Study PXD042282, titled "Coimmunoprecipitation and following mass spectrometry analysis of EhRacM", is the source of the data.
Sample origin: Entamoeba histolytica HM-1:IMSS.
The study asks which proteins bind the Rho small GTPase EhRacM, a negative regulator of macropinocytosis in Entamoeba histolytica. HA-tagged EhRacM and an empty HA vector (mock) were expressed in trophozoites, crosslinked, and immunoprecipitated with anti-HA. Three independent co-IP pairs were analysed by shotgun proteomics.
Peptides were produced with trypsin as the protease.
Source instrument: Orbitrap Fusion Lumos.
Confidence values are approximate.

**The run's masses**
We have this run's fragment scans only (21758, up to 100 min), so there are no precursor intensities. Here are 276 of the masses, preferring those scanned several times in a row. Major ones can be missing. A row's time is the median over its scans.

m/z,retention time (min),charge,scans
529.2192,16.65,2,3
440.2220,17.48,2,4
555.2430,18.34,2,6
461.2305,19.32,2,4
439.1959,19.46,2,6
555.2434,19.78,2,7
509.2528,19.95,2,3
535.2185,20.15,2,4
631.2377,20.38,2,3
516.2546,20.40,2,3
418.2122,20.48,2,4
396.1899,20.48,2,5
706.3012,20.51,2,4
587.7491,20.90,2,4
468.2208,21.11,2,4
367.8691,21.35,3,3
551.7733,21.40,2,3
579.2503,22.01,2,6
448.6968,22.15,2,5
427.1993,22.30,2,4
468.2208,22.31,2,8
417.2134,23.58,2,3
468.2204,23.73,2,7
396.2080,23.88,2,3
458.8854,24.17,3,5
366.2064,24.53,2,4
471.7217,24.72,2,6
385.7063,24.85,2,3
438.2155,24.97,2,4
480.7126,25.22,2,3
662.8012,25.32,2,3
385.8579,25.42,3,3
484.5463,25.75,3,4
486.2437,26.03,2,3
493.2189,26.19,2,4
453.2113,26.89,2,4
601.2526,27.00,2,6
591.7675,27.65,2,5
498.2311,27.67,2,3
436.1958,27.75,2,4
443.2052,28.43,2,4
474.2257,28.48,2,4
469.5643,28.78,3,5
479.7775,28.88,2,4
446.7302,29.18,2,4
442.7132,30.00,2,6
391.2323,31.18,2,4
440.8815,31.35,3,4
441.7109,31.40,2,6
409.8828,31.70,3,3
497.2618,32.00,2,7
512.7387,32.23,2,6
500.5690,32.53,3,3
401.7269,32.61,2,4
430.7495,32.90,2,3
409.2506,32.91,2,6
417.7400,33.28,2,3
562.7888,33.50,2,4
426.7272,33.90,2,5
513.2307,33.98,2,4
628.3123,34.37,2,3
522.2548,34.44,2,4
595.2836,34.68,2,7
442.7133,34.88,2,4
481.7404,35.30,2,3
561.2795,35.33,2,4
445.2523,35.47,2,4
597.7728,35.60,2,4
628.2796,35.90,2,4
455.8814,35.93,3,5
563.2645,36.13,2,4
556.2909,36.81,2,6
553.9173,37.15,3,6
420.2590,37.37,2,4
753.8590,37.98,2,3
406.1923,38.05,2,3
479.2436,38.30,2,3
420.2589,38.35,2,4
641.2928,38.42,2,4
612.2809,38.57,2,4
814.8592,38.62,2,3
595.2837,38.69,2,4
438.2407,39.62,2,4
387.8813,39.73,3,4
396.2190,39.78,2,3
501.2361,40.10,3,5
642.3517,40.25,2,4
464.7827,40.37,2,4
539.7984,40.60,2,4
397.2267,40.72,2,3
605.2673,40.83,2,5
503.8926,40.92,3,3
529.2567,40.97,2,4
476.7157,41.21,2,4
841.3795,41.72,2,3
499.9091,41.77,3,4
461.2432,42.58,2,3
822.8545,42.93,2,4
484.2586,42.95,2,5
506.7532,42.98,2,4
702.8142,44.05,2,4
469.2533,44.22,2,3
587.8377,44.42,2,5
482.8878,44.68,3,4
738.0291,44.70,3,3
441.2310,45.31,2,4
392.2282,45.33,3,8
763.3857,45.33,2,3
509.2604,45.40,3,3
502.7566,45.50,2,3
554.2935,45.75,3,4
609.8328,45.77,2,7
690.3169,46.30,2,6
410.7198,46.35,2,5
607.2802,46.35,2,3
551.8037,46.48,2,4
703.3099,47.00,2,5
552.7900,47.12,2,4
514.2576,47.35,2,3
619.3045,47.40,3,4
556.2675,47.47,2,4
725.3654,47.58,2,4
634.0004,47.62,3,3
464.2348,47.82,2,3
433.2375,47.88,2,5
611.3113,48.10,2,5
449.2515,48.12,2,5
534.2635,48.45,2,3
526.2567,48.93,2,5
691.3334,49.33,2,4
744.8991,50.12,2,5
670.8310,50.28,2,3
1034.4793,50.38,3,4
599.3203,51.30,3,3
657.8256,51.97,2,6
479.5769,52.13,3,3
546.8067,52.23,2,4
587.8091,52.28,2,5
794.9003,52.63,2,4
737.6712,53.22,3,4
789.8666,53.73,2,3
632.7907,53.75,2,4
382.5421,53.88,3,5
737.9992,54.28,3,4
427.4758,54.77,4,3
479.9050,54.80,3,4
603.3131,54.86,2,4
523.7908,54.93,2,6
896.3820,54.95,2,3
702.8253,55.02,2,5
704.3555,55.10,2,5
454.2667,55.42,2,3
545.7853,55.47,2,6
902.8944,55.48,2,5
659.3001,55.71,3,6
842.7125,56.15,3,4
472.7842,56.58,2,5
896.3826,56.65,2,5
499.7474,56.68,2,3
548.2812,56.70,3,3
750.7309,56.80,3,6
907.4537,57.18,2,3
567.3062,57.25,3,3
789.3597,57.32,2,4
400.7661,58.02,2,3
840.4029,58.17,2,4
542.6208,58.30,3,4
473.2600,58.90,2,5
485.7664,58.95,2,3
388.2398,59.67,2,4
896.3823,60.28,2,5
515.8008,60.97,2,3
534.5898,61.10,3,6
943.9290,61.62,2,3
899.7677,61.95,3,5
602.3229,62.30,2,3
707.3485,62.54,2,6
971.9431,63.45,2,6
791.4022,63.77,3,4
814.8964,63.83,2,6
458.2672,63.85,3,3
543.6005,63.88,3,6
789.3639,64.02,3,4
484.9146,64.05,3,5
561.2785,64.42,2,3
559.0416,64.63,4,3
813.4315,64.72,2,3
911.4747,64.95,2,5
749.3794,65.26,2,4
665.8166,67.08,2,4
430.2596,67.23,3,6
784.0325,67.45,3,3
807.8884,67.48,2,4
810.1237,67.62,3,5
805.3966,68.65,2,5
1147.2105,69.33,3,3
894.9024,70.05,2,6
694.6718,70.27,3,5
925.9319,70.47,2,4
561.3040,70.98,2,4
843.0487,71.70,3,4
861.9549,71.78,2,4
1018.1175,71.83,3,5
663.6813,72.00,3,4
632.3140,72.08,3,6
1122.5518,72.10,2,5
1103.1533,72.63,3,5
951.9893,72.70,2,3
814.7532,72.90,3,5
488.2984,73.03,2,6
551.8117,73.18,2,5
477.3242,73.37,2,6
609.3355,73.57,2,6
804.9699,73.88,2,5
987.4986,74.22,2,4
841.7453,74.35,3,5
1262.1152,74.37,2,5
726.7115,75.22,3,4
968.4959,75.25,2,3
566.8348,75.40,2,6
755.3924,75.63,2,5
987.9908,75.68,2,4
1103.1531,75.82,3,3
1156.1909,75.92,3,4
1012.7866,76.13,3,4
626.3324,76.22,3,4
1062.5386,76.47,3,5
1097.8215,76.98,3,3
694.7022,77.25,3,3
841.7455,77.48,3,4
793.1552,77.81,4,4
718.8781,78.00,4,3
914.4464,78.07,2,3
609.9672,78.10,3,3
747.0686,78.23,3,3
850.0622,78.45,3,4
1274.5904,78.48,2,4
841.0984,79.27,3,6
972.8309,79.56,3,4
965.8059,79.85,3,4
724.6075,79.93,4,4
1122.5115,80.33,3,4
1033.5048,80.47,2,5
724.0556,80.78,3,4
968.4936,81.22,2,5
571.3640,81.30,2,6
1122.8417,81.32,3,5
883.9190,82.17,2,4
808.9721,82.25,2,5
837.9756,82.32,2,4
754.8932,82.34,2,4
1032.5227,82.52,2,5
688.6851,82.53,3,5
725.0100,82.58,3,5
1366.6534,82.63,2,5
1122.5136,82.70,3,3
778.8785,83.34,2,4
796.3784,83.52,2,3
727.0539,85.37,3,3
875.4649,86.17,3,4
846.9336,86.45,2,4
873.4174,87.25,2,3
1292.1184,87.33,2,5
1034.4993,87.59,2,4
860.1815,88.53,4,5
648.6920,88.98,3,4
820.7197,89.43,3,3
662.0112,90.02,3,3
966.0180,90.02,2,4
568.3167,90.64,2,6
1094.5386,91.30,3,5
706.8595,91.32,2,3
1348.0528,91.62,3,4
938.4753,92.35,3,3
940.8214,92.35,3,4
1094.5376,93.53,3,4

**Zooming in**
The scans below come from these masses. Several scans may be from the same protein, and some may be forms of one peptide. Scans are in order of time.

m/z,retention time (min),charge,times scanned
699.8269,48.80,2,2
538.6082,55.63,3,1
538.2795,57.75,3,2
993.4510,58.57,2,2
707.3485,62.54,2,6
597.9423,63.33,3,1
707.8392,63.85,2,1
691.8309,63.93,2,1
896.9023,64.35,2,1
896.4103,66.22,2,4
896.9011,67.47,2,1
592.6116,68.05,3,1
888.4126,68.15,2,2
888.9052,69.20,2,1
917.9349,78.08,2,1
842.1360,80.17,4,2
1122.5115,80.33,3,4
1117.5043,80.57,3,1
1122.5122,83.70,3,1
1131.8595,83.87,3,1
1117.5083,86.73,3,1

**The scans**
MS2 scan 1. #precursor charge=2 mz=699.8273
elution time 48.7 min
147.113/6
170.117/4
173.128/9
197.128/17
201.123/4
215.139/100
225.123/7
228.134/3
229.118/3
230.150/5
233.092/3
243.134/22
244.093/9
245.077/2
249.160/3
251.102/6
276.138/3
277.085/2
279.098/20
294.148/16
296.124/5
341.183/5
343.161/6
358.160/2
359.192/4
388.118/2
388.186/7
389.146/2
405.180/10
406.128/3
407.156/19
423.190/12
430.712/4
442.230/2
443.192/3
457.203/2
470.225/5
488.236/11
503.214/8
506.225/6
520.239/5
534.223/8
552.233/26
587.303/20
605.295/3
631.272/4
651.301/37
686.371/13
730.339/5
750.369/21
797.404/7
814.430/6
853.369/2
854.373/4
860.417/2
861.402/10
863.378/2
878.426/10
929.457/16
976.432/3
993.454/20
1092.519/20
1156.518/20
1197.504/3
Matched peaks:
* 147.113 = y1 +K
* 294.148 = y2 +M(ox)
* 423.190 = y3 +E
* 552.233 = y4 +E
* 651.301 = y5 +V
* 750.369 = y6 +V
* 878.426 = y7 +Q
* 993.454 = y8 +D
* 1156.518 = y9 +Y
* 243.134 = b2 +EI
* 230.150 = y2-CH4SO
* 276.138 = y2-H2O
* 359.192 = y3-CH4SO
* 405.180 = y3-H2O
* 488.236 = y4-CH4SO
* 534.223 = y4-H2O
* 587.303 = y5-CH4SO
* 686.371 = y6-CH4SO
* 814.430 = y7-CH4SO
* 860.417 = y7-H2O
* 861.402 = y7-NH3
* 430.712 = y7-H2O++
* 929.457 = y8-CH4SO
* 976.432 = y8-NH3
* 1092.519 = y9-CH4SO
* 225.123 = b2-H2O
* 388.186 = b3-H2O
* 503.214 = b4-H2O
* 631.272 = b5-H2O
* 730.339 = b6-H2O
* 215.139 = a2
* 201.123 = int VE-CO
* 228.134 = int QV
* 229.118 = int VE
* 244.093 = int DQ
* 251.102 = int YD-CO
* 277.085 = int EM(ox)
* 279.098 = int YD
* 343.161 = int DQV
* 358.160 = int VEE
* 388.118 = int EEM(ox)-H2O
* 406.128 = int EEM(ox)
* 407.156 = int YDQ
* 442.230 = int DQVV
* 506.225 = int YDQV
* 520.239 = int IYDQ
Call: EIYDQVVEEM(ox)K [0.99]
Protein: Aldehyde-alcohol dehydrogenase 2 (ADH2, Q24803)

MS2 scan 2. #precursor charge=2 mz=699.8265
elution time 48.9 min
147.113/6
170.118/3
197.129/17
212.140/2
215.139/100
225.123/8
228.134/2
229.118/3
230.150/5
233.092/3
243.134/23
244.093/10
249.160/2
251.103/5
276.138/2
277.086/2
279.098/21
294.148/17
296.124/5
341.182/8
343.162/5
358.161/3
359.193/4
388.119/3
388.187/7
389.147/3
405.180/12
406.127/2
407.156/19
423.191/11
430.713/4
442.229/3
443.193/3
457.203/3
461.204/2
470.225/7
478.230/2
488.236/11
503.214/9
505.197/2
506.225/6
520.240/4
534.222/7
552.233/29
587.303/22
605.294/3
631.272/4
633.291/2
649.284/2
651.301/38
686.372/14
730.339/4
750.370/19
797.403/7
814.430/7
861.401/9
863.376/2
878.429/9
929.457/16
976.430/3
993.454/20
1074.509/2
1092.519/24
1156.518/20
Same precursor as scan 1 and at about the same time. Shared peaks include that scan's y2, y3, y4, y5, y6, y7, y8 and y9.
Matched peaks:
* 147.113 = y1 +K
* 294.148 = y2 +M(ox)
* 423.191 = y3 +E
* 552.233 = y4 +E
* 651.301 = y5 +V
* 750.370 = y6 +V
* 878.429 = y7 +Q
* 993.454 = y8 +D
* 1156.518 = y9 +Y
* 243.134 = b2 +EI
* 649.284 = b5 +YDQ
* 230.150 = y2-CH4SO
* 276.138 = y2-H2O
* 359.193 = y3-CH4SO
* 405.180 = y3-H2O
* 488.236 = y4-CH4SO
* 534.222 = y4-H2O
* 587.303 = y5-CH4SO
* 633.291 = y5-H2O
* 686.372 = y6-CH4SO
* 814.430 = y7-CH4SO
* 861.401 = y7-NH3
* 430.713 = y7-H2O++
* 929.457 = y8-CH4SO
* 976.430 = y8-NH3
* 1092.519 = y9-CH4SO
* 225.123 = b2-H2O
* 388.187 = b3-H2O
* 503.214 = b4-H2O
* 631.272 = b5-H2O
* 730.339 = b6-H2O
* 215.139 = a2
* 228.134 = int QV
* 229.118 = int VE
* 244.093 = int DQ
* 251.103 = int YD-CO
* 277.086 = int EM(ox)
* 279.098 = int YD
* 343.162 = int DQV
* 358.161 = int VEE
* 388.119 = int EEM(ox)-H2O
* 406.127 = int EEM(ox)
* 407.156 = int YDQ
* 442.229 = int DQVV
* 505.197 = int VEEM(ox)
* 506.225 = int YDQV
* 520.240 = int IYDQ
Call: EIYDQVVEEM(ox)K [0.99]
Protein: Aldehyde-alcohol dehydrogenase 2 (ADH2, Q24803)

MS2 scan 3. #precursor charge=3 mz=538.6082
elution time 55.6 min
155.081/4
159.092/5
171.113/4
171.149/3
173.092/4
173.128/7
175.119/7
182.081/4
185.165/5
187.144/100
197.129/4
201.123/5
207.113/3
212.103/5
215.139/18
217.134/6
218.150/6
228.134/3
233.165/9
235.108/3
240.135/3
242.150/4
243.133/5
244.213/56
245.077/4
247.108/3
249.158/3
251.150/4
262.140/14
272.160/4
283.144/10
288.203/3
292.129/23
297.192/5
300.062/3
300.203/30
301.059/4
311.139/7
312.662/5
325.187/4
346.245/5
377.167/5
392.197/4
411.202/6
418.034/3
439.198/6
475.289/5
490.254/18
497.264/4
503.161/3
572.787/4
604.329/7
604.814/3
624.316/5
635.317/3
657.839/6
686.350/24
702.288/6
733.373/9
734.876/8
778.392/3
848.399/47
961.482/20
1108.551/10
Matched peaks:
* 218.150 = y2 +AK
* 346.245 = y3 +K
* 475.289 = y4 +E
* 604.329 = y5 +E
* 733.373 = y6 +E
* 848.399 = y7 +N(deam)
* 961.482 = y8 +I
* 1108.551 = y9 +F
* 215.139 = b2 +TL
* 272.160 = b3 +G
* 201.123 = y2-NH3
* 197.129 = b2-H2O
* 325.187 = b4-H2O
* 635.317 = b6-H2O
* 187.144 = a2
* 171.113 = int LG
* 207.113 = int AY-CO
* 235.108 = int AY
* 242.150 = int LGA
* 245.077 = int N(deam)E
* 283.144 = int YF-CO
* 292.129 = int GAY
* 311.139 = int YF
* 439.198 = int GAYF
* 503.161 = int N(deam)EEE
Call: TLGAYFIN(deam)EEEKAK [0.99]
Protein: Aldehyde-alcohol dehydrogenase 2 (ADH2, Q24803)

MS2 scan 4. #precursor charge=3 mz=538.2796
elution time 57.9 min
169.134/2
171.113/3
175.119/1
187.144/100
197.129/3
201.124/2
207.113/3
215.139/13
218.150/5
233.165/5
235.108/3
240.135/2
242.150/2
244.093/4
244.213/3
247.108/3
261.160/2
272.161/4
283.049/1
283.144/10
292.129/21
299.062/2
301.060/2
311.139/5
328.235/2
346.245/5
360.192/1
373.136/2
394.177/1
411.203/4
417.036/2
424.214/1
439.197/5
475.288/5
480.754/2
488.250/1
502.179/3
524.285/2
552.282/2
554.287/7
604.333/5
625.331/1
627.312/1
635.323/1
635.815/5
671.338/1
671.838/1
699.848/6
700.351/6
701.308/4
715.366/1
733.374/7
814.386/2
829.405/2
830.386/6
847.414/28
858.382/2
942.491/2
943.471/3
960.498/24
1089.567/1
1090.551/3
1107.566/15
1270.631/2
Against scan 3, the neutral mass is about 0.99 Da lighter. Recurring here: scan 3's b2, b3, y2, y3, y4, y5 and y6. Moved by the same mass: scan 3's y7 to 847.414, y8 to 960.498, y9 to 1107.566.
Matched peaks:
* 218.150 = y2 +AK
* 346.245 = y3 +K
* 475.288 = y4 +E
* 604.333 = y5 +E
* 733.374 = y6 +E
* 847.414 = y7 +N
* 424.214 = y7++
* 960.498 = y8 +I
* 480.754 = y8++
* 1107.566 = y9 +F
* 554.287 = y9++
* 1270.631 = y10 +Y
* 635.815 = y10++
* 671.338 = y11++ +A
* 699.848 = y12++ +G
* 215.139 = b2 +TL
* 272.161 = b3 +G
* 201.124 = y2-NH3
* 328.235 = y3-H2O
* 715.366 = y6-H2O
* 829.405 = y7-H2O
* 830.386 = y7-NH3
* 942.491 = y8-H2O
* 943.471 = y8-NH3
* 1089.567 = y9-H2O
* 1090.551 = y9-NH3
* 627.312 = y10-NH3++
* 197.129 = b2-H2O
* 488.250 = b5-H2O
* 635.323 = b6-H2O
* 187.144 = a2
* 171.113 = int LG
* 207.113 = int AY-CO
* 233.165 = int FI-CO
* 235.108 = int AY
* 242.150 = int LGA
* 244.093 = int NE
* 261.160 = int FI
* 283.144 = int YF-CO
* 292.129 = int GAY
* 311.139 = int YF
* 373.136 = int NEE
* 439.197 = int GAYF
* 502.179 = int NEEE
* 671.838 = y11++ 13C
* 700.351 = y12++ 13C
Call: TLGAYFINEEEKAK [0.99]
Protein: Aldehyde-alcohol dehydrogenase 2 (ADH2, Q24803)

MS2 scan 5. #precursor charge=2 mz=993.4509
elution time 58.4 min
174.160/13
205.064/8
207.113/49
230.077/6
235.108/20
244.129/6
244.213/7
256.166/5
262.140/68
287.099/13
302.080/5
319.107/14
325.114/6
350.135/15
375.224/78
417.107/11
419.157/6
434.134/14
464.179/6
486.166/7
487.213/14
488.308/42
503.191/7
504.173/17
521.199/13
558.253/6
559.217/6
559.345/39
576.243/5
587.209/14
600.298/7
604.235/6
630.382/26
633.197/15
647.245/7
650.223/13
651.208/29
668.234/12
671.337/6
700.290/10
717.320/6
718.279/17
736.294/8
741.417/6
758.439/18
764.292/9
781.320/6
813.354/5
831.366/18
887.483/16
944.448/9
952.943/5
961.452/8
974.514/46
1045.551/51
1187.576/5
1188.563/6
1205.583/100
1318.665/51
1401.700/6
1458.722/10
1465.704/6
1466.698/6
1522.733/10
Matched peaks:
* 262.140 = y2 +DK
* 375.224 = y3 +I
* 488.308 = y4 +I
* 559.345 = y5 +A
* 630.382 = y6 +A
* 758.439 = y7 +Q
* 887.483 = y8 +E
* 974.514 = y9 +S
* 1045.551 = y10 +A
* 1205.583 = y11 +C(cam)
* 1318.665 = y12 +I
* 1465.704 = y13 +M(ox)
* 1522.733 = y14 +G
* 235.108 = b2 +SF
* 350.135 = b3 +D
* 464.179 = b4 +N
* 521.199 = b5 +G
* 668.234 = b6 +M(ox)
* 781.320 = b7 +I
* 244.129 = y2-H2O
* 741.417 = y7-NH3
* 1187.576 = y11-H2O
* 1188.563 = y11-NH3
* 1401.700 = y13-CH4SO
* 1458.722 = y14-CH4SO
* 503.191 = b5-H2O
* 504.173 = b5-NH3
* 604.235 = b6-CH4SO
* 650.223 = b6-H2O
* 651.208 = b6-NH3
* 717.320 = b7-CH4SO
* 764.292 = b7-NH3
* 207.113 = a2
* 961.452 = precursor-CH4SO++
* 205.064 = int GM(ox)
* 230.077 = int DN
* 256.166 = int AAI
* 287.099 = int DNG
* 319.107 = int NGM(ox)
* 434.134 = int DNGM(ox)
* 1466.698 = y13 13C
Call: SFDNGM(ox)IC(cam)ASEQAAIIDK [0.99]
Protein: Aldehyde-alcohol dehydrogenase 2 (ADH2, Q24803)

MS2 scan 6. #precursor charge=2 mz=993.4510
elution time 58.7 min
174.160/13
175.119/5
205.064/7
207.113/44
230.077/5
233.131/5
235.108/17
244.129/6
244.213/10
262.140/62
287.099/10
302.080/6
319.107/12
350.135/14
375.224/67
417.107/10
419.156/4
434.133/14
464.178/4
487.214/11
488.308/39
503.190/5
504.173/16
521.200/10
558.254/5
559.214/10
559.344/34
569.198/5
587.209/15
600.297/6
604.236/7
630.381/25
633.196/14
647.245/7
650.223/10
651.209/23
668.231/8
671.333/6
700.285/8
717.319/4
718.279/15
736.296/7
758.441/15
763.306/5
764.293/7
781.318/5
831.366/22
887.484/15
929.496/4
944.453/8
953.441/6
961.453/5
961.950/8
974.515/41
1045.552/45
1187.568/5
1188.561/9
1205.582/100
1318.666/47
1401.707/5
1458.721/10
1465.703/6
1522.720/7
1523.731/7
The same precursor as scan 5 and at about the same time. Recurring here: scan 5's y7, y8, y9, y10, y11, y12, y13 and y14.
Matched peaks:
* 262.140 = y2 +DK
* 375.224 = y3 +I
* 488.308 = y4 +I
* 559.344 = y5 +A
* 630.381 = y6 +A
* 758.441 = y7 +Q
* 887.484 = y8 +E
* 974.515 = y9 +S
* 1045.552 = y10 +A
* 1205.582 = y11 +C(cam)
* 1318.666 = y12 +I
* 1465.703 = y13 +M(ox)
* 1522.720 = y14 +G
* 235.108 = b2 +SF
* 350.135 = b3 +D
* 464.178 = b4 +N
* 521.200 = b5 +G
* 668.231 = b6 +M(ox)
* 781.318 = b7 +I
* 244.129 = y2-H2O
* 1187.568 = y11-H2O
* 1188.561 = y11-NH3
* 1401.707 = y13-CH4SO
* 1458.721 = y14-CH4SO
* 503.190 = b5-H2O
* 504.173 = b5-NH3
* 604.236 = b6-CH4SO
* 650.223 = b6-H2O
* 651.209 = b6-NH3
* 717.319 = b7-CH4SO
* 763.306 = b7-H2O
* 764.293 = b7-NH3
* 207.113 = a2
* 961.453 = precursor-CH4SO++
* 205.064 = int GM(ox)
* 230.077 = int DN
* 287.099 = int DNG
* 319.107 = int NGM(ox)
* 434.133 = int DNGM(ox)
* 961.950 = precursor-CH4SO++ 13C
* 1523.731 = y14 13C
Call: SFDNGM(ox)IC(cam)ASEQAAIIDK [0.99]
Protein: Aldehyde-alcohol dehydrogenase 2 (ADH2, Q24803)

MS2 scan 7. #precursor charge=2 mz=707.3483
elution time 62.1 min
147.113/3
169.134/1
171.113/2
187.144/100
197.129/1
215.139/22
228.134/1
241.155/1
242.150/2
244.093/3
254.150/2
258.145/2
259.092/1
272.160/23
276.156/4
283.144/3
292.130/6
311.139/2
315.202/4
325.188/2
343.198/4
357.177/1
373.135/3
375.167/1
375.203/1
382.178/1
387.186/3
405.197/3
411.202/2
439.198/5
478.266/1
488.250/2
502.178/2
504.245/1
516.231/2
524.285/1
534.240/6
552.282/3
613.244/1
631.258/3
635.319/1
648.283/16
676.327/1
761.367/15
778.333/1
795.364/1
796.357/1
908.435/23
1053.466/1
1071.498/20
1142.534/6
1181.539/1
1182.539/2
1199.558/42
Compared with scan 4, this peptide measures about 199.13 Da lighter. Shared peaks include that scan's b2 and b3. Moved by the same mass: that scan's y3 to 147.113 (y1 here), y4 to 276.156 (y2 here), y5 to 405.197 (y3 here), y6 to 534.240 (y4 here), y7 to 648.283 (y5 here).
Matched peaks:
* 147.113 = y1 +K
* 276.156 = y2 +E
* 405.197 = y3 +E
* 534.240 = y4 +E
* 648.283 = y5 +N
* 761.367 = y6 +I
* 908.435 = y7 +F
* 1071.498 = y8 +Y
* 1142.534 = y9 +A
* 1199.558 = y10 +G
* 215.139 = b2 +TL
* 272.160 = b3 +G
* 343.198 = b4 +A
* 258.145 = y2-H2O
* 387.186 = y3-H2O
* 516.231 = y4-H2O
* 631.258 = y5-NH3
* 1181.539 = y10-H2O
* 1182.539 = y10-NH3
* 197.129 = b2-H2O
* 254.150 = b3-H2O
* 325.188 = b4-H2O
* 488.250 = b5-H2O
* 635.319 = b6-H2O
* 187.144 = a2
* 315.202 = a4
* 171.113 = int LG
* 228.134 = int IN
* 242.150 = int LGA
* 244.093 = int NE
* 259.092 = int EE
* 283.144 = int YF-CO
* 292.130 = int GAY
* 311.139 = int YF
* 357.177 = int INE
* 373.135 = int NEE
* 375.203 = int FIN
* 382.178 = int AYF
* 439.198 = int GAYF
* 502.178 = int NEEE
* 504.245 = int FINE
Call: TLGAYFINEEEK [0.99]
Protein: Aldehyde-alcohol dehydrogenase 2 (ADH2, Q24803)

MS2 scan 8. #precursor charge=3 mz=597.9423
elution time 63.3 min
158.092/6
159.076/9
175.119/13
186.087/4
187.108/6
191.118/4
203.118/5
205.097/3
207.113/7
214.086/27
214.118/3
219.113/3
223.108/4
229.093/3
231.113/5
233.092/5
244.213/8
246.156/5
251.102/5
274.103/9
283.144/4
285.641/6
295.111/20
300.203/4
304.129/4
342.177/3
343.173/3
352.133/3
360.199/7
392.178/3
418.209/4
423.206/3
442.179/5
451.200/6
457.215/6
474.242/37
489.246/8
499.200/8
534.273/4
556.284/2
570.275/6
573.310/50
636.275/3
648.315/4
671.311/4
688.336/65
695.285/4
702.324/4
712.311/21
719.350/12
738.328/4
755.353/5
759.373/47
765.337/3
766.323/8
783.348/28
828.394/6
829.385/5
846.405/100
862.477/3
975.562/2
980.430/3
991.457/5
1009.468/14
Matched peaks:
* 175.119 = y1 +R
* 246.156 = y2 +A
* 360.199 = y3 +N
* 474.242 = y4 +N
* 573.310 = y5 +V
* 688.336 = y6 +D
* 759.373 = y7 +A
* 846.405 = y8 +S
* 1009.468 = y9 +Y
* 295.111 = b2 +FM(ox)
* 442.179 = b3 +F
* 499.200 = b4 +G
* 712.311 = b6 +VN
* 783.348 = b7 +A
* 158.092 = y1-NH3
* 343.173 = y3-NH3
* 457.215 = y4-NH3
* 556.284 = y5-NH3
* 671.311 = y6-NH3
* 828.394 = y8-H2O
* 829.385 = y8-NH3
* 991.457 = y9-H2O
* 231.113 = b2-CH4SO
* 534.273 = b5-CH4SO
* 648.315 = b6-CH4SO
* 695.285 = b6-NH3
* 719.350 = b7-CH4SO
* 765.337 = b7-H2O
* 766.323 = b7-NH3
* 755.353 = a7
* 159.076 = int SA
* 186.087 = int NA
* 205.097 = int FG
* 214.118 = int VN
* 223.108 = int YS-CO
* 229.093 = int NN
* 233.092 = int YS-H2O
* 251.102 = int YS
* 274.103 = int SAD
* 342.177 = int GVNA
* 352.133 = int M(ox)FG
* 418.209 = int FGVN
* 451.200 = int M(ox)FGV
Call: FM(ox)FGVNAYSADVNNAR [0.99]
Protein: Aldehyde-alcohol dehydrogenase 2 (ADH2, Q24803)

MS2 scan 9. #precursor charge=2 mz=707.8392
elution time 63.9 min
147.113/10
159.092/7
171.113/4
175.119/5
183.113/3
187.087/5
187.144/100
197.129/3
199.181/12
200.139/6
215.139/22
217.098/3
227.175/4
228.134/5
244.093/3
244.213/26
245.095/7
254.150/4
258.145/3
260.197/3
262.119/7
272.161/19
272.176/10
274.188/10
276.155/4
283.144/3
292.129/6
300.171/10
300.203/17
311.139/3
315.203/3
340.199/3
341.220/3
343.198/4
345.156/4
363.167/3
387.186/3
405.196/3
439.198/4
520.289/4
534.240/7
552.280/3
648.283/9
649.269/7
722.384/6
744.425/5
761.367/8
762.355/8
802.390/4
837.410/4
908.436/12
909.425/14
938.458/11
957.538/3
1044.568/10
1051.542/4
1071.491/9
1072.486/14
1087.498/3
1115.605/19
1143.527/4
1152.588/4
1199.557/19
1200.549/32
Compared with scan 7, the neutral mass is about 0.98 Da heavier. Shared peaks include scan 7's b2, b3, b4, y1, y2, y3 and y4. Moved by the same mass: scan 7's y5 to 649.269, y6 to 762.355, y7 to 909.425, y8 to 1072.486, y9 to 1143.527.
Matched peaks:
* 147.113 = y1 +K
* 276.155 = y2 +E
* 405.196 = y3 +E
* 534.240 = y4 +E
* 649.269 = y5 +N(deam)
* 762.355 = y6 +I
* 909.425 = y7 +F
* 1072.486 = y8 +Y
* 1143.527 = y9 +A
* 1200.549 = y10 +G
* 215.139 = b2 +TL
* 272.161 = b3 +G
* 343.198 = b4 +A
* 258.145 = y2-H2O
* 387.186 = y3-H2O
* 197.129 = b2-H2O
* 254.150 = b3-H2O
* 187.144 = a2
* 315.203 = a4
* 171.113 = int LG
* 283.144 = int YF-CO
* 292.129 = int GAY
* 311.139 = int YF
* 439.198 = int GAYF
Call: TLGAYFIN(deam)EEEK [0.90]
Protein: Aldehyde-alcohol dehydrogenase 2 (ADH2, Q24803)

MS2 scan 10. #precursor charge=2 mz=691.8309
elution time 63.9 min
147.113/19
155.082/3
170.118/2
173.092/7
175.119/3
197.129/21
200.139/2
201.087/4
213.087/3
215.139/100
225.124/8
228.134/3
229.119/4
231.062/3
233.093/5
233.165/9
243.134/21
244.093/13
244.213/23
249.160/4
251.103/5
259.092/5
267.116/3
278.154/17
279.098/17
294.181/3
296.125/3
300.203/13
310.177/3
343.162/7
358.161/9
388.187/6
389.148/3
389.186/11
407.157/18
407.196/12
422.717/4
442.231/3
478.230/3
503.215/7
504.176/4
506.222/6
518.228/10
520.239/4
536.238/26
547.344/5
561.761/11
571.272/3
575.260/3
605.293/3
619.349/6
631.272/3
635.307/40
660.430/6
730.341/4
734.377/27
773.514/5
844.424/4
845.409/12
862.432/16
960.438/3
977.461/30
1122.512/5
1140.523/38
Against scan 2, the neutral mass is about 15.99 Da lighter. Shared peaks include that scan's b2 and y1. Moved by the same mass: scan 2's y2 to 278.154, y3 to 407.196, y4 to 536.238, y5 to 635.307, y6 to 734.377.
Matched peaks:
* 147.113 = y1 +K
* 278.154 = y2 +M
* 407.196 = y3 +E
* 536.238 = y4 +E
* 635.307 = y5 +V
* 734.377 = y6 +V
* 862.432 = y7 +Q
* 977.461 = y8 +D
* 1140.523 = y9 +Y
* 243.134 = b2 +EI
* 389.186 = y3-H2O
* 518.228 = y4-H2O
* 844.424 = y7-H2O
* 845.409 = y7-NH3
* 422.717 = y7-H2O++
* 960.438 = y8-NH3
* 1122.512 = y9-H2O
* 561.761 = y9-H2O++
* 225.124 = b2-H2O
* 388.187 = b3-H2O
* 503.215 = b4-H2O
* 631.272 = b5-H2O
* 730.341 = b6-H2O
* 215.139 = a2
* 200.139 = int QV-CO
* 228.134 = int QV
* 229.119 = int VE
* 244.093 = int DQ
* 251.103 = int YD-CO
* 259.092 = int EE
* 279.098 = int YD
* 343.162 = int DQV
* 358.161 = int VEE
* 407.157 = int YDQ
* 442.231 = int DQVV
* 506.222 = int YDQV
* 520.239 = int IYDQ
Call: EIYDQVVEEMK [0.99]
Protein: Aldehyde-alcohol dehydrogenase 2 (ADH2, Q24803)
Looks chimeric with: AEM(ox)ARPDSQDGQLISSLIK [z=3] - b2 201.087, y5 547.344, b5 575.260, y6 660.430, y7 773.514

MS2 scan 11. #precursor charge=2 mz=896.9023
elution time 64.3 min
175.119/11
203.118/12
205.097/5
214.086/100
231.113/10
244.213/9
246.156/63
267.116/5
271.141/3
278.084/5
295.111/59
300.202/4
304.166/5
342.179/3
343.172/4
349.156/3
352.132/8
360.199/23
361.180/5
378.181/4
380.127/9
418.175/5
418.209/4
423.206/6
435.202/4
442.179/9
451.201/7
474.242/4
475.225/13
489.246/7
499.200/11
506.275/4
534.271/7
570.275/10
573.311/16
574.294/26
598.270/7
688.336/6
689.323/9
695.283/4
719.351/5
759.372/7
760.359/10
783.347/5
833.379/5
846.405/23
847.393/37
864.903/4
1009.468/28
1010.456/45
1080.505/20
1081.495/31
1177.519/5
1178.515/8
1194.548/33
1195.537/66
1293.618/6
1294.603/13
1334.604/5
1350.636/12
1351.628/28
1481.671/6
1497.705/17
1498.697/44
Against scan 8, the neutral mass is about 0.98 Da heavier. Shared peaks include scan 8's b2, b3, b4, b7, y1, y2 and y3. Shifted by that mass: that scan's y4 to 475.225, y5 to 574.294, y6 to 689.323, y7 to 760.359, y8 to 847.393.
Matched peaks:
* 175.119 = y1 +R
* 246.156 = y2 +A
* 360.199 = y3 +N
* 475.225 = y4 +N(deam)
* 574.294 = y5 +V
* 689.323 = y6 +D
* 760.359 = y7 +A
* 847.393 = y8 +S
* 1010.456 = y9 +Y
* 1081.495 = y10 +A
* 1195.537 = y11 +N
* 1294.603 = y12 +V
* 1351.628 = y13 +G
* 1498.697 = y14 +F
* 295.111 = b2 +FM(ox)
* 442.179 = b3 +F
* 499.200 = b4 +G
* 598.270 = b5 +V
* 783.347 = b7 +NA
* 343.172 = y3-NH3
* 1177.519 = y11-H2O
* 1178.515 = y11-NH3
* 1334.604 = y13-NH3
* 1481.671 = y14-NH3
* 231.113 = b2-CH4SO
* 378.181 = b3-CH4SO
* 435.202 = b4-CH4SO
* 534.271 = b5-CH4SO
* 695.283 = b6-NH3
* 719.351 = b7-CH4SO
* 267.116 = a2
* 570.275 = a5
* 864.903 = precursor-CH4SO++
* 205.097 = int FG
* 271.141 = int GVN
* 304.166 = int FGV
* 342.179 = int GVNA
* 352.132 = int M(ox)FG
* 418.209 = int FGVN
* 451.201 = int M(ox)FGV
Call: FM(ox)FGVNAYSADVN(deam)NAR [0.55]; alternatively FM(ox)FGVNAYSADVNN(deam)AR [0.40]
The site of the modification is ambiguous.
Protein: Aldehyde-alcohol dehydrogenase 2 (ADH2, Q24803)

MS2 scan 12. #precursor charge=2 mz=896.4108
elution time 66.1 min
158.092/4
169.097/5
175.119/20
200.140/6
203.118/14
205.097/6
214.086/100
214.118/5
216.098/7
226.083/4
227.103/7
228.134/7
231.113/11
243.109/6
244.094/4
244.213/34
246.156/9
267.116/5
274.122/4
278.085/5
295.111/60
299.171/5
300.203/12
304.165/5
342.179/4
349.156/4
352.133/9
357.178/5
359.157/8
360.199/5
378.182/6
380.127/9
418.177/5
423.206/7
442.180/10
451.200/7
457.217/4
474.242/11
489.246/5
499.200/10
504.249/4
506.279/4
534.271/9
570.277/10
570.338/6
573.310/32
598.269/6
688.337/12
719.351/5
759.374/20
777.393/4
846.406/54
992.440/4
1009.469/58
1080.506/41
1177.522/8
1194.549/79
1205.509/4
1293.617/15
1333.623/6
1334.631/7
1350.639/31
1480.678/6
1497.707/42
The same neutral mass as scan 8, in a different charge state, but 3 min later. Shared peaks include that scan's y2, y3, y4, y5, y6, y7, y8 and y9.
Matched peaks:
* 175.119 = y1 +R
* 246.156 = y2 +A
* 360.199 = y3 +N
* 474.242 = y4 +N
* 573.310 = y5 +V
* 688.337 = y6 +D
* 759.374 = y7 +A
* 846.406 = y8 +S
* 1009.469 = y9 +Y
* 1080.506 = y10 +A
* 1194.549 = y11 +N
* 1293.617 = y12 +V
* 1350.639 = y13 +G
* 1497.707 = y14 +F
* 295.111 = b2 +FM(ox)
* 442.180 = b3 +F
* 499.200 = b4 +G
* 598.269 = b5 +V
* 158.092 = y1-NH3
* 457.217 = y4-NH3
* 992.440 = y9-NH3
* 1177.522 = y11-NH3
* 1333.623 = y13-NH3
* 1480.678 = y14-NH3
* 231.113 = b2-CH4SO
* 378.182 = b3-CH4SO
* 534.271 = b5-CH4SO
* 719.351 = b7-CH4SO
* 267.116 = a2
* 570.277 = a5
* 205.097 = int FG
* 214.118 = int VN
* 304.165 = int FGV
* 342.179 = int GVNA
* 352.133 = int M(ox)FG
* 451.200 = int M(ox)FGV
* 1334.631 = y13-NH3 13C
Call: FM(ox)FGVNAYSADVNNAR [0.99]
Protein: Aldehyde-alcohol dehydrogenase 2 (ADH2, Q24803)

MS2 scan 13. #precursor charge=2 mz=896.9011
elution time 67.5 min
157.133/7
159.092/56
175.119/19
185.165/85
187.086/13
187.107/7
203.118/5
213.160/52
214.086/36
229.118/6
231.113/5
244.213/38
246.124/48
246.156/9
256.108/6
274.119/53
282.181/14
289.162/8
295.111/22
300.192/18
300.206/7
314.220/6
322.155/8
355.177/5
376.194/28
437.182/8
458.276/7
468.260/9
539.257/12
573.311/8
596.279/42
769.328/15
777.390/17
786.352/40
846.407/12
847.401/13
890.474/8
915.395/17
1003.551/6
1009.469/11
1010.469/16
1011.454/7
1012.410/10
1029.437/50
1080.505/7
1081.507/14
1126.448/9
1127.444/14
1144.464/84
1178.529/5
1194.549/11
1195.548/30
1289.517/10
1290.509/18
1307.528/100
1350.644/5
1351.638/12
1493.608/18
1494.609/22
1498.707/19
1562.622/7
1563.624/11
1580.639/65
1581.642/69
Against scan 12, this peptide measures about 0.98 Da heavier. Recurring here: scan 12's b2, y1, y2, y5, y8, y9 and y10. Moved by the same mass: that scan's y13 to 1351.638, y14 to 1498.707.
Matched peaks:
* 175.119 = y1 +R
* 246.156 = y2 +A
* 573.311 = y5 +VNN
* 846.407 = y8 +SAD
* 1009.469 = y9 +Y
* 1080.505 = y10 +A
* 1351.638 = y13 +GVN(deam)
* 1498.707 = y14 +F
* 295.111 = b2 +FM(ox)
* 231.113 = b2-CH4SO
Call: FM(ox)FGVN(deam)AYSADVNNAR [0.80]
Protein: Aldehyde-alcohol dehydrogenase 2 (ADH2, Q24803), if the peptide is right

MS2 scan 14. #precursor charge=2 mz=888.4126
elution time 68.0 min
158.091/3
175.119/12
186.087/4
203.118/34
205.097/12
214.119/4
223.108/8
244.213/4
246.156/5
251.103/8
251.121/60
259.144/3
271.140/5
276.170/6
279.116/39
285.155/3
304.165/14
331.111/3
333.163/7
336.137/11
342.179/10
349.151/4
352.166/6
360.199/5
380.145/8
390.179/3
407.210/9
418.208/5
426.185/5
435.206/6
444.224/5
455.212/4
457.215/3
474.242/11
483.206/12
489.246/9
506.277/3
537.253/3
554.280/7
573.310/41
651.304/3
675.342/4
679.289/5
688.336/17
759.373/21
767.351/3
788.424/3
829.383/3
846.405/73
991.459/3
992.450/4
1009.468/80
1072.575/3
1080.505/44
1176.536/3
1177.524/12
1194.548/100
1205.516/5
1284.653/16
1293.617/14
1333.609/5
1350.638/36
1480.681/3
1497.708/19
Compared with scan 8, the neutral mass is about 15.99 Da lighter. Shared peaks include that scan's y2, y3, y4, y5, y6, y7, y8 and y9. Shifted by that mass: scan 8's b2 to 279.116, b3 to 426.185, b4 to 483.206, b7 to 767.351.
Matched peaks:
* 175.119 = y1 +R
* 246.156 = y2 +A
* 360.199 = y3 +N
* 474.242 = y4 +N
* 573.310 = y5 +V
* 688.336 = y6 +D
* 759.373 = y7 +A
* 846.405 = y8 +S
* 1009.468 = y9 +Y
* 1080.505 = y10 +A
* 1194.548 = y11 +N
* 1293.617 = y12 +V
* 1350.638 = y13 +G
* 1497.708 = y14 +F
* 279.116 = b2 +FM
* 426.185 = b3 +F
* 483.206 = b4 +G
* 767.351 = b7 +VNA
* 158.091 = y1-NH3
* 457.215 = y4-NH3
* 829.383 = y8-NH3
* 991.459 = y9-H2O
* 992.450 = y9-NH3
* 1176.536 = y11-H2O
* 1177.524 = y11-NH3
* 1333.609 = y13-NH3
* 1480.681 = y14-NH3
* 679.289 = b6-NH3
* 251.121 = a2
* 455.212 = a4
* 186.087 = int NA
* 205.097 = int FG
* 214.119 = int VN
* 271.140 = int GVN
* 285.155 = int VNA
* 304.165 = int FGV
* 336.137 = int MFG
* 342.179 = int GVNA
* 349.151 = int NAY
* 418.208 = int FGVN
* 435.206 = int MFGV
Call: FMFGVNAYSADVNNAR [0.99]
Protein: Aldehyde-alcohol dehydrogenase 2 (ADH2, Q24803)
Looks chimeric with: SYELPDGQVITVGNER [z=2] - b2 251.103, b3 380.145, y6 675.342, y7 788.424, y10 1072.575, y12 1284.653

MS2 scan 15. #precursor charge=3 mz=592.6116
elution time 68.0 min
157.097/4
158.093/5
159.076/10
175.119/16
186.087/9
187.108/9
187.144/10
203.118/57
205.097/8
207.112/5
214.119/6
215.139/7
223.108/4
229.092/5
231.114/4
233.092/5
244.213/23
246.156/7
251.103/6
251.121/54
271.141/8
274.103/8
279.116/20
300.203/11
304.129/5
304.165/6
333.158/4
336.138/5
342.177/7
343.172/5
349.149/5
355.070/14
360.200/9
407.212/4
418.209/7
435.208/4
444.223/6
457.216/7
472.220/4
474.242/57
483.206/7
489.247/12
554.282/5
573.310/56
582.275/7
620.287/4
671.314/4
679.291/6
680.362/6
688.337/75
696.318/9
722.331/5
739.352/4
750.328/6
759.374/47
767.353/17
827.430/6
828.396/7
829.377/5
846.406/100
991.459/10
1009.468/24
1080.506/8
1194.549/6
The same neutral mass as scan 14, in a different charge state and at about the same time. Shared peaks include scan 14's y4, y5, y6, y7, y8, y9, y10 and y11.
Matched peaks:
* 175.119 = y1 +R
* 246.156 = y2 +A
* 360.200 = y3 +N
* 474.242 = y4 +N
* 573.310 = y5 +V
* 688.337 = y6 +D
* 759.374 = y7 +A
* 846.406 = y8 +S
* 1009.468 = y9 +Y
* 1080.506 = y10 +A
* 1194.549 = y11 +N
* 279.116 = b2 +FM
* 483.206 = b4 +FG
* 582.275 = b5 +V
* 696.318 = b6 +N
* 767.353 = b7 +A
* 158.093 = y1-NH3
* 343.172 = y3-NH3
* 457.216 = y4-NH3
* 671.314 = y6-NH3
* 828.396 = y8-H2O
* 829.377 = y8-NH3
* 991.459 = y9-H2O
* 679.291 = b6-NH3
* 750.328 = b7-NH3
* 251.121 = a2
* 554.282 = a5
* 157.097 = int GV
* 159.076 = int SA
* 186.087 = int NA
* 205.097 = int FG
* 214.119 = int VN
* 223.108 = int YS-CO
* 229.092 = int NN
* 233.092 = int YS-H2O
* 251.103 = int YS
* 271.141 = int GVN
* 274.103 = int SAD
* 304.165 = int FGV
* 336.138 = int MFG
* 342.177 = int GVNA
* 349.149 = int NAY
* 418.209 = int FGVN
* 435.208 = int MFGV
Call: FMFGVNAYSADVNNAR [0.99]
Protein: Aldehyde-alcohol dehydrogenase 2 (ADH2, Q24803)

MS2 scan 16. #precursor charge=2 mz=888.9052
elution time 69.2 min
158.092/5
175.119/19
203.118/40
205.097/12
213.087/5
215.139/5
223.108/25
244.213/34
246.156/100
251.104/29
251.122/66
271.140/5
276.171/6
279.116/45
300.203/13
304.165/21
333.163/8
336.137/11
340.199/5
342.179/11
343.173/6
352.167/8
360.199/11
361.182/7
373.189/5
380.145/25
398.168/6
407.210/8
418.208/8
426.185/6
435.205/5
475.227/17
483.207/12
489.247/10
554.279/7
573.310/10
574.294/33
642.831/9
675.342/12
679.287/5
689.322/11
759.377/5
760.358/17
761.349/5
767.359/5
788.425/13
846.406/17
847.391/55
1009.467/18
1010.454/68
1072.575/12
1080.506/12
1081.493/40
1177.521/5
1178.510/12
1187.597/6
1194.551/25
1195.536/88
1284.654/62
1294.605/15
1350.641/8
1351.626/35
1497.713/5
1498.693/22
Relative to scan 15, this peptide measures about 0.98 Da heavier. Shared peaks include scan 15's b2, b4, b7, y1 and y2. Moved by the same mass: that scan's y3 to 361.182, y4 to 475.227, y5 to 574.294, y6 to 689.322, y7 to 760.358.
Matched peaks:
* 175.119 = y1 +R
* 246.156 = y2 +A
* 361.182 = y3 +N(deam)
* 475.227 = y4 +N
* 574.294 = y5 +V
* 689.322 = y6 +D
* 760.358 = y7 +A
* 847.391 = y8 +S
* 1010.454 = y9 +Y
* 1081.493 = y10 +A
* 1195.536 = y11 +N
* 1294.605 = y12 +V
* 1351.626 = y13 +G
* 1498.693 = y14 +F
* 279.116 = b2 +FM
* 426.185 = b3 +F
* 483.207 = b4 +G
* 767.359 = b7 +VNA
* 158.092 = y1-NH3
* 343.173 = y3-H2O
* 1177.521 = y11-H2O
* 1178.510 = y11-NH3
* 679.287 = b6-NH3
* 251.122 = a2
* 205.097 = int FG
* 223.108 = int YS-CO
* 251.104 = int YS
* 271.140 = int GVN
* 304.165 = int FGV
* 336.137 = int MFG
* 342.179 = int GVNA
* 418.208 = int FGVN
* 435.205 = int MFGV
Call: FMFGVNAYSADVNN(deam)AR [0.70]; alternatively FMFGVNAYSADVN(deam)NAR [0.30]
The site of the modification is ambiguous.
Protein: Aldehyde-alcohol dehydrogenase 2 (ADH2, Q24803)

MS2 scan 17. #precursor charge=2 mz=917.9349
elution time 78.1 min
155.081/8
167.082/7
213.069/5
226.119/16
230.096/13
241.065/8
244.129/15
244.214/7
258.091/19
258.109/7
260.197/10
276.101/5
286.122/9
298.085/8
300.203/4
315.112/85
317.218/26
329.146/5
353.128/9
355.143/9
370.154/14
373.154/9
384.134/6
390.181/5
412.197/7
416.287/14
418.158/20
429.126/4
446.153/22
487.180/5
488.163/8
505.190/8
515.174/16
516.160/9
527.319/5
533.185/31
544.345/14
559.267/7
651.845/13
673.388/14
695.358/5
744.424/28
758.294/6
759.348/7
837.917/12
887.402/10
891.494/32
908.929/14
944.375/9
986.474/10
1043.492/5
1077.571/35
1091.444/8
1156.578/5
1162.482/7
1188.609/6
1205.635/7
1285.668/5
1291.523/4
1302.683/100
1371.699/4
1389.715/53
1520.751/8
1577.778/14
Matched peaks:
* 260.197 = y2 +IK
* 317.218 = y3 +G
* 416.287 = y4 +V
* 544.345 = y5 +Q
* 673.388 = y6 +E
* 744.424 = y7 +A
* 891.494 = y8 +F
* 1077.571 = y9 +W
* 1205.635 = y10 +Q
* 1302.683 = y11 +P
* 651.845 = y11++
* 1389.715 = y12 +S
* 695.358 = y12++
* 1520.751 = y13 +M
* 1577.778 = y14 +G
* 837.917 = y15++ +P
* 258.091 = b2 +C(cam)P
* 315.112 = b3 +G
* 446.153 = b4 +M
* 533.185 = b5 +S
* 758.294 = b7 +PQ
* 944.375 = b8 +W
* 1091.444 = b9 +F
* 1162.482 = b10 +A
* 1291.523 = b11 +E
* 527.319 = y5-NH3
* 1188.609 = y10-NH3
* 1285.668 = y11-NH3
* 1371.699 = y12-H2O
* 515.174 = b5-H2O
* 230.096 = a2
* 418.158 = a4
* 505.190 = a5
* 908.929 = precursor-H2O++
* 155.081 = int PG
* 226.119 = int PQ
* 258.109 = int EQ
* 276.101 = int GMS
* 286.122 = int PGM
* 329.146 = int AEQ
* 373.154 = int PGMS
* 412.197 = int PQW
* 559.267 = int PQWF
* 759.348 = int PQWFAE
Call: C(cam)PGMSPQWFAEQVGIK [0.99]
Protein: Aldehyde-alcohol dehydrogenase 2 (ADH2, Q24803)

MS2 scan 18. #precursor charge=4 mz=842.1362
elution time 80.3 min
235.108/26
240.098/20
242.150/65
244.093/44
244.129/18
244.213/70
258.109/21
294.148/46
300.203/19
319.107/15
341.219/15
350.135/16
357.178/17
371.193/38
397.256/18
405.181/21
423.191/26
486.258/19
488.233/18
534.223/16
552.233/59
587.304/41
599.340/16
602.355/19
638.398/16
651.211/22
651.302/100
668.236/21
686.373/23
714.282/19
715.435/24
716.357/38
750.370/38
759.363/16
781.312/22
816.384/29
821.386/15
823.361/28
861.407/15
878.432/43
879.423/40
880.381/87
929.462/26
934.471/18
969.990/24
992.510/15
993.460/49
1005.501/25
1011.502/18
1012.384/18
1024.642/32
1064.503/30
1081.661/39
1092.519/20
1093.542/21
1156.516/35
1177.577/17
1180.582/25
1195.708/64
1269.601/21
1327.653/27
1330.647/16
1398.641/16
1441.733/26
Against scan 6, the neutral mass is about 1379.63 Da heavier. The peaks in common include that scan's b2, b3, b6 and b7.
Matched peaks:
* 294.148 = y2 +M(ox)K
* 423.191 = y3 +E
* 552.233 = y4 +E
* 651.302 = y5 +V
* 750.370 = y6 +V
* 878.432 = y7 +Q
* 993.460 = y8 +D
* 1156.516 = y9 +Y
* 1269.601 = y10 +I
* 1398.641 = y11 +E
* 821.386 = y13++ +DK
* 934.471 = y15++ +II
* 969.990 = y16++ +A
* 1005.501 = y17++ +A
* 1177.577 = y20++ +SEQ
* 235.108 = b2 +SF
* 350.135 = b3 +D
* 668.236 = b6 +NGM(ox)
* 781.312 = b7 +I
* 1012.384 = b9 +C(cam)A
* 405.181 = y3-H2O
* 488.233 = y4-CH4SO
* 534.223 = y4-H2O
* 587.304 = y5-CH4SO
* 686.373 = y6-CH4SO
* 861.407 = y7-NH3
* 929.462 = y8-CH4SO
* 1092.519 = y9-CH4SO
* 651.211 = b6-NH3
* 319.107 = int NGM(ox)
* 486.258 = int IDKE
Call: SFDNGM(ox)IC(cam)ASEQAAIIDKEIYDQVVEEM(ox)K [0.99]
Protein: Aldehyde-alcohol dehydrogenase 2 (ADH2, Q24803)
Looks chimeric with: TVTSVNGPLVILDNIK [z=2] - y5 602.355, y6 715.435, y9 1024.642, y10 1081.661, y11 1195.708

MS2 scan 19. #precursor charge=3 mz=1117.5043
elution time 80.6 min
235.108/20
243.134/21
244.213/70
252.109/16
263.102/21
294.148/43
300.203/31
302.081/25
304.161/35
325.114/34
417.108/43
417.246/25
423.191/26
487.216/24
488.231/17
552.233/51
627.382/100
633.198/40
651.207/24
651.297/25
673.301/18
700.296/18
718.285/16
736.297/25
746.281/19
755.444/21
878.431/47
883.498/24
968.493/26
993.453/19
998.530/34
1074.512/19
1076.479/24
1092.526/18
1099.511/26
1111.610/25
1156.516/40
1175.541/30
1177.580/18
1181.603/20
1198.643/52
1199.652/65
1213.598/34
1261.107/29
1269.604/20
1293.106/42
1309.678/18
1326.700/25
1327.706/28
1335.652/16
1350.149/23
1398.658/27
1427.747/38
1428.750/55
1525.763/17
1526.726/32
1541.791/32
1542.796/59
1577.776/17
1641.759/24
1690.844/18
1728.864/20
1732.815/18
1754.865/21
Relative to scan 18, the neutral mass is about 15.02 Da lighter. Recurring here: scan 18's y4, y5, y7, y8, y9, y10, y11 and y20++.
Matched peaks:
* 294.148 = y2 +M(ox)K
* 423.191 = y3 +E
* 552.233 = y4 +E
* 651.297 = y5 +V
* 878.431 = y7 +QV
* 993.453 = y8 +D
* 1156.516 = y9 +Y
* 1269.604 = y10 +I
* 1398.658 = y11 +E
* 1526.726 = y12 +K
* 1641.759 = y13 +D
* 1754.865 = y14 +I
* 1177.580 = y20++
* 1293.106 = y22++ +C(cam)A
* 235.108 = b2 +SF
* 488.231 = y8-H2O++
* 1092.526 = y9-CH4SO
* 1577.776 = y13-CH4SO
* 1690.844 = y14-CH4SO
* 1261.107 = y22-CH4SO++
Call: SFDN(deam)GMIC(cam)ASEQAAIIDKEIYDQVVEEM(ox)K [0.90]
Protein: Aldehyde-alcohol dehydrogenase 2 (ADH2, Q24803)

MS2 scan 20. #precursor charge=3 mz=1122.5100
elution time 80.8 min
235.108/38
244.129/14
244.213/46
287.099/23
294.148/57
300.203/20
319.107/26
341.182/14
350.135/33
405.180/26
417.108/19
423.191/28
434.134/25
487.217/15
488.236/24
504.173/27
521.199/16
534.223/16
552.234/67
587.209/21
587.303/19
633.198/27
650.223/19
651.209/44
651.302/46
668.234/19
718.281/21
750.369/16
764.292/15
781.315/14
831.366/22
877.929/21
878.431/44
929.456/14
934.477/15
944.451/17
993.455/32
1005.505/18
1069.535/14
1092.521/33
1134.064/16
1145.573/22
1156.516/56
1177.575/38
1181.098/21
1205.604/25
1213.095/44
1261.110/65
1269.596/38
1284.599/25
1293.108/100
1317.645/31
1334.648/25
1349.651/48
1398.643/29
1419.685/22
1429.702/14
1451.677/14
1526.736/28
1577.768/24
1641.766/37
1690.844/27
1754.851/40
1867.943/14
The same neutral mass as scan 18, at another charge. Recurring here: scan 18's y7, y8, y9, y10, y11, y15++, y17++ and y20++.
Matched peaks:
* 294.148 = y2 +M(ox)K
* 423.191 = y3 +E
* 552.234 = y4 +E
* 651.302 = y5 +V
* 750.369 = y6 +V
* 878.431 = y7 +Q
* 993.455 = y8 +D
* 1156.516 = y9 +Y
* 1269.596 = y10 +I
* 1398.643 = y11 +E
* 1526.736 = y12 +K
* 1641.766 = y13 +D
* 1754.851 = y14 +I
* 877.929 = y14++
* 1867.943 = y15 +I
* 934.477 = y15++
* 1005.505 = y17++ +AA
* 1069.535 = y18++ +Q
* 1134.064 = y19++ +E
* 1177.575 = y20++ +S
* 1213.095 = y21++ +A
* 1293.108 = y22++ +C(cam)
* 1349.651 = y23++ +I
* 1451.677 = y25++ +GM(ox)
* 235.108 = b2 +SF
* 350.135 = b3 +D
* 521.199 = b5 +NG
* 668.234 = b6 +M(ox)
* 781.315 = b7 +I
* 405.180 = y3-H2O
* 488.236 = y4-CH4SO
* 534.223 = y4-H2O
* 587.303 = y5-CH4SO
* 929.456 = y8-CH4SO
* 1092.521 = y9-CH4SO
* 1205.604 = y10-CH4SO
* 1334.648 = y11-CH4SO
* 1577.768 = y13-CH4SO
* 1690.844 = y14-CH4SO
* 1145.573 = y20-CH4SO++
* 1181.098 = y21-CH4SO++
* 1261.110 = y22-CH4SO++
* 1284.599 = y22-NH3++
* 1317.645 = y23-CH4SO++
* 1419.685 = y25-CH4SO++
* 504.173 = b5-NH3
* 650.223 = b6-H2O
* 651.209 = b6-NH3
* 764.292 = b7-NH3
* 244.129 = int DK
* 287.099 = int DNG
* 319.107 = int NGM(ox)
* 434.134 = int DNGM(ox)
Call: SFDNGM(ox)IC(cam)ASEQAAIIDKEIYDQVVEEM(ox)K [0.99]
Protein: Aldehyde-alcohol dehydrogenase 2 (ADH2, Q24803)

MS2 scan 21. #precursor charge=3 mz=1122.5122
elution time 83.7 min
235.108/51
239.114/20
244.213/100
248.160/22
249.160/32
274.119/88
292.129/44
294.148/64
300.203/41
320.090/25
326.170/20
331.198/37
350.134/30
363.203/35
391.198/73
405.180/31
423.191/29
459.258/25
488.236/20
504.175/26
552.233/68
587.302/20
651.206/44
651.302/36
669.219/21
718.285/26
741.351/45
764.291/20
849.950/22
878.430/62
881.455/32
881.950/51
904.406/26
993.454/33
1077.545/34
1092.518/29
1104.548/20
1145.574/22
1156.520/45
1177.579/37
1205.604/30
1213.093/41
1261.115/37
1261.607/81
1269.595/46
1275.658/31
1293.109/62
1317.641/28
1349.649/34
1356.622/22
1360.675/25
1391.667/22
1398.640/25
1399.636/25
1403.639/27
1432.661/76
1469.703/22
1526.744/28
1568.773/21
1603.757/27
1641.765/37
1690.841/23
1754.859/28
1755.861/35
Same neutral mass as scan 18, at another charge, but 3 min later. The peaks in common include scan 18's y4, y5, y7, y8, y9, y10, y11 and y20++.
Matched peaks:
* 294.148 = y2 +M(ox)K
* 423.191 = y3 +E
* 552.233 = y4 +E
* 651.302 = y5 +V
* 878.430 = y7 +QV
* 993.454 = y8 +D
* 1156.520 = y9 +Y
* 1269.595 = y10 +I
* 1398.640 = y11 +E
* 1526.744 = y12 +K
* 1641.765 = y13 +D
* 1754.859 = y14 +I
* 1177.579 = y20++
* 1213.093 = y21++ +A
* 1293.109 = y22++ +C(cam)
* 1349.649 = y23++ +I
* 235.108 = b2 +SF
* 350.134 = b3 +D
* 405.180 = y3-H2O
* 488.236 = y4-CH4SO
* 587.302 = y5-CH4SO
* 1092.518 = y9-CH4SO
* 1205.604 = y10-CH4SO
* 1145.574 = y20-CH4SO++
* 1261.115 = y22-CH4SO++
* 504.175 = b5-NH3
* 651.206 = b6-NH3
* 764.291 = b7-NH3
* 1261.607 = y22-CH4SO++ 13C
* 1399.636 = y11 13C
* 1755.861 = y14 13C
Call: SFDNGM(ox)IC(cam)ASEQAAIIDKEIYDQVVEEM(ox)K [0.99]
Protein: Aldehyde-alcohol dehydrogenase 2 (ADH2, Q24803)

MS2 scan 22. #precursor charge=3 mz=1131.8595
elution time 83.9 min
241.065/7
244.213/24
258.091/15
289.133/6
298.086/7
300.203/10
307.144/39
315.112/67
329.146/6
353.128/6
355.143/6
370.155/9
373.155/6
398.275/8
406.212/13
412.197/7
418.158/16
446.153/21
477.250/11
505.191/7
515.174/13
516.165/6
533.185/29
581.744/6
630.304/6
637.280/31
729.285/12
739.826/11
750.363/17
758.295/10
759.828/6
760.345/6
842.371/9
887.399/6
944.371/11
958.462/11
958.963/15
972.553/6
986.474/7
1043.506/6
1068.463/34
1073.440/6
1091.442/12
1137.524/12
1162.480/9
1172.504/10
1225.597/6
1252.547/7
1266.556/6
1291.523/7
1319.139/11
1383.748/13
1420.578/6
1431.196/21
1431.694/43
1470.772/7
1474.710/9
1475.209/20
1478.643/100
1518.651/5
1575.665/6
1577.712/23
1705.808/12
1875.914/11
Relative to scan 17, the neutral mass is about 1558.70 Da heavier. The peaks in common include scan 17's b3, b4, b5, b7, b8, b9, b10 and b11. Shifted by that mass, divided by the ion's charge: that scan's y3 to 1875.914 (y16 here), y11++ to 1431.196 (y24++ here), y12++ to 1474.710 (y25++ here).
Matched peaks:
* 307.144 = y2 +C(cam)K
* 406.212 = y3 +V
* 477.250 = y4 +A
* 637.280 = y5 +C(cam)
* 750.363 = y6 +I
* 1137.524 = y9 +C(cam)NI
* 1252.547 = y10 +D
* 1478.643 = y12 +PE
* 739.826 = y12++
* 1577.712 = y13 +V
* 1705.808 = y14 +K
* 1875.914 = y16 +GI
* 1225.597 = y21++
* 1431.196 = y24++ +PQW
* 1474.710 = y25++ +S
* 258.091 = b2 +C(cam)P
* 315.112 = b3 +G
* 446.153 = b4 +M
* 533.185 = b5 +S
* 758.295 = b7 +PQ
* 944.371 = b8 +W
* 1091.442 = b9 +F
* 1162.480 = b10 +A
* 1291.523 = b11 +E
* 1518.651 = b13 +QV
* 1575.665 = b14 +G
* 958.462 = b17++ +IKV
* 289.133 = y2-H2O
* 1043.506 = y18-NH3++
* 515.174 = b5-H2O
* 1073.440 = b9-H2O
* 418.158 = a4
* 505.191 = a5
* 329.146 = int AEQ
* 373.155 = int PGMS
* 398.275 = int VGIK
* 412.197 = int PQW
* 630.304 = int PQWFA
* 729.285 = int PEDC(cam)NI
* 958.963 = b17++ 13C
* 1431.694 = y24++ 13C
* 1475.209 = y25++ 13C
Call: C(cam)PGMSPQWFAEQVGIKVPEDC(cam)NIIC(cam)AVC(cam)K [0.99]
Protein: Aldehyde-alcohol dehydrogenase 2 (ADH2, Q24803)

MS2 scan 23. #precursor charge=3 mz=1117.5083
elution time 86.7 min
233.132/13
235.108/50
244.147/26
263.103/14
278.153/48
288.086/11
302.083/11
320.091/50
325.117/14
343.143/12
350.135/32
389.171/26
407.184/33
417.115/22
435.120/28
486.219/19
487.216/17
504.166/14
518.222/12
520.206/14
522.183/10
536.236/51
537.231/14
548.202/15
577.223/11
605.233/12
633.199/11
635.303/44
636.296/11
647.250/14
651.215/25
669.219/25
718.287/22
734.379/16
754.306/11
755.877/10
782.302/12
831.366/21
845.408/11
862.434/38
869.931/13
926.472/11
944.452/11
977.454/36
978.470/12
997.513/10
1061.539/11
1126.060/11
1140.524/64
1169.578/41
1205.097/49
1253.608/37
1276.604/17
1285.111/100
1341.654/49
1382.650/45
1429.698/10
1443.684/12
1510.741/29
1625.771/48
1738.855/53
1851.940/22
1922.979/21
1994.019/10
Relative to scan 10, the neutral mass is about 1967.86 Da heavier. Recurring here: that scan's y2, y4, y5, y6, y7, y8 and y9.
Matched peaks:
* 278.153 = y2 +MK
* 536.236 = y4 +EE
* 635.303 = y5 +V
* 734.379 = y6 +V
* 862.434 = y7 +Q
* 977.454 = y8 +D
* 1140.524 = y9 +Y
* 1253.608 = y10 +I
* 1382.650 = y11 +E
* 1510.741 = y12 +K
* 755.877 = y12++
* 1625.771 = y13 +D
* 1738.855 = y14 +I
* 869.931 = y14++
* 1851.940 = y15 +I
* 926.472 = y15++
* 1922.979 = y16 +A
* 1994.019 = y17 +A
* 997.513 = y17++
* 1061.539 = y18++ +Q
* 1126.060 = y19++ +E
* 1169.578 = y20++ +S
* 1205.097 = y21++ +A
* 1285.111 = y22++ +C(cam)
* 1341.654 = y23++ +I
* 1443.684 = y25++ +GM(ox)
* 235.108 = b2 +SF
* 350.135 = b3 +D
* 522.183 = b5 +N(deam)G
* 669.219 = b6 +M(ox)
* 782.302 = b7 +I
* 845.408 = y7-NH3
* 1276.604 = y22-NH3++
* 651.215 = b6-H2O
* 754.306 = a7
* 263.103 = int FD
* 320.091 = int N(deam)GM(ox)
* 435.120 = int DN(deam)GM(ox)
Call: SFDN(deam)GM(ox)IC(cam)ASEQAAIIDKEIYDQVVEEMK [0.98]
Protein: Aldehyde-alcohol dehydrogenase 2 (ADH2, Q24803)

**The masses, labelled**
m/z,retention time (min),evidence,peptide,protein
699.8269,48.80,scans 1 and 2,EIYDQVVEEM(ox)K,ADH2
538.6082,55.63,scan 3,TLGAYFIN(deam)EEEKAK,ADH2
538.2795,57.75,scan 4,TLGAYFINEEEKAK,ADH2
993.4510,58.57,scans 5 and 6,SFDNGM(ox)IC(cam)ASEQAAIIDK,ADH2
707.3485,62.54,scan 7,TLGAYFINEEEK,ADH2
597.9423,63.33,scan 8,FM(ox)FGVNAYSADVNNAR,ADH2
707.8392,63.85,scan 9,TLGAYFIN(deam)EEEK,ADH2
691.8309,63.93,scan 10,EIYDQVVEEMK,ADH2
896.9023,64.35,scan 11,FM(ox)FGVNAYSADVN(deam)NAR (site uncertain),ADH2
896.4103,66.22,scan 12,FM(ox)FGVNAYSADVNNAR,ADH2
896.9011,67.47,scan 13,FM(ox)FGVN(deam)AYSADVNNAR (uncertain),"ADH2, if the peptide is right"
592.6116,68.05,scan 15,FMFGVNAYSADVNNAR,ADH2
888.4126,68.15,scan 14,FMFGVNAYSADVNNAR,ADH2
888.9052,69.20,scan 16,FMFGVNAYSADVNN(deam)AR (site uncertain),ADH2
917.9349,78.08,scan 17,C(cam)PGMSPQWFAEQVGIK,ADH2
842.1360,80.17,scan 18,SFDNGM(ox)IC(cam)ASEQAAIIDKEIYDQVVEEM(ox)K,ADH2
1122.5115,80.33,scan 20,SFDNGM(ox)IC(cam)ASEQAAIIDKEIYDQVVEEM(ox)K,ADH2
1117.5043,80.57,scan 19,SFDN(deam)GMIC(cam)ASEQAAIIDKEIYDQVVEEM(ox)K,ADH2
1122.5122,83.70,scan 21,SFDNGM(ox)IC(cam)ASEQAAIIDKEIYDQVVEEM(ox)K,ADH2
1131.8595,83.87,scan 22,C(cam)PGMSPQWFAEQVGIKVPEDC(cam)NIIC(cam)AVC(cam)K,ADH2
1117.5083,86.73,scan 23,SFDN(deam)GM(ox)IC(cam)ASEQAAIIDKEIYDQVVEEMK,ADH2

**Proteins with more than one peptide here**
- Scans 1, 2, 3, 4, 5, 6, 7, 8, 9, 10, 11, 12, 14, 15, 16, 17, 18, 19, 20, 21, 22 and 23: 8 peptides of Aldehyde-alcohol dehydrogenase 2 (ADH2, Q24803). These scans cover residues 245-287, 291-306 and 311-339 of its 870 residues. Scan 13 may belong here too.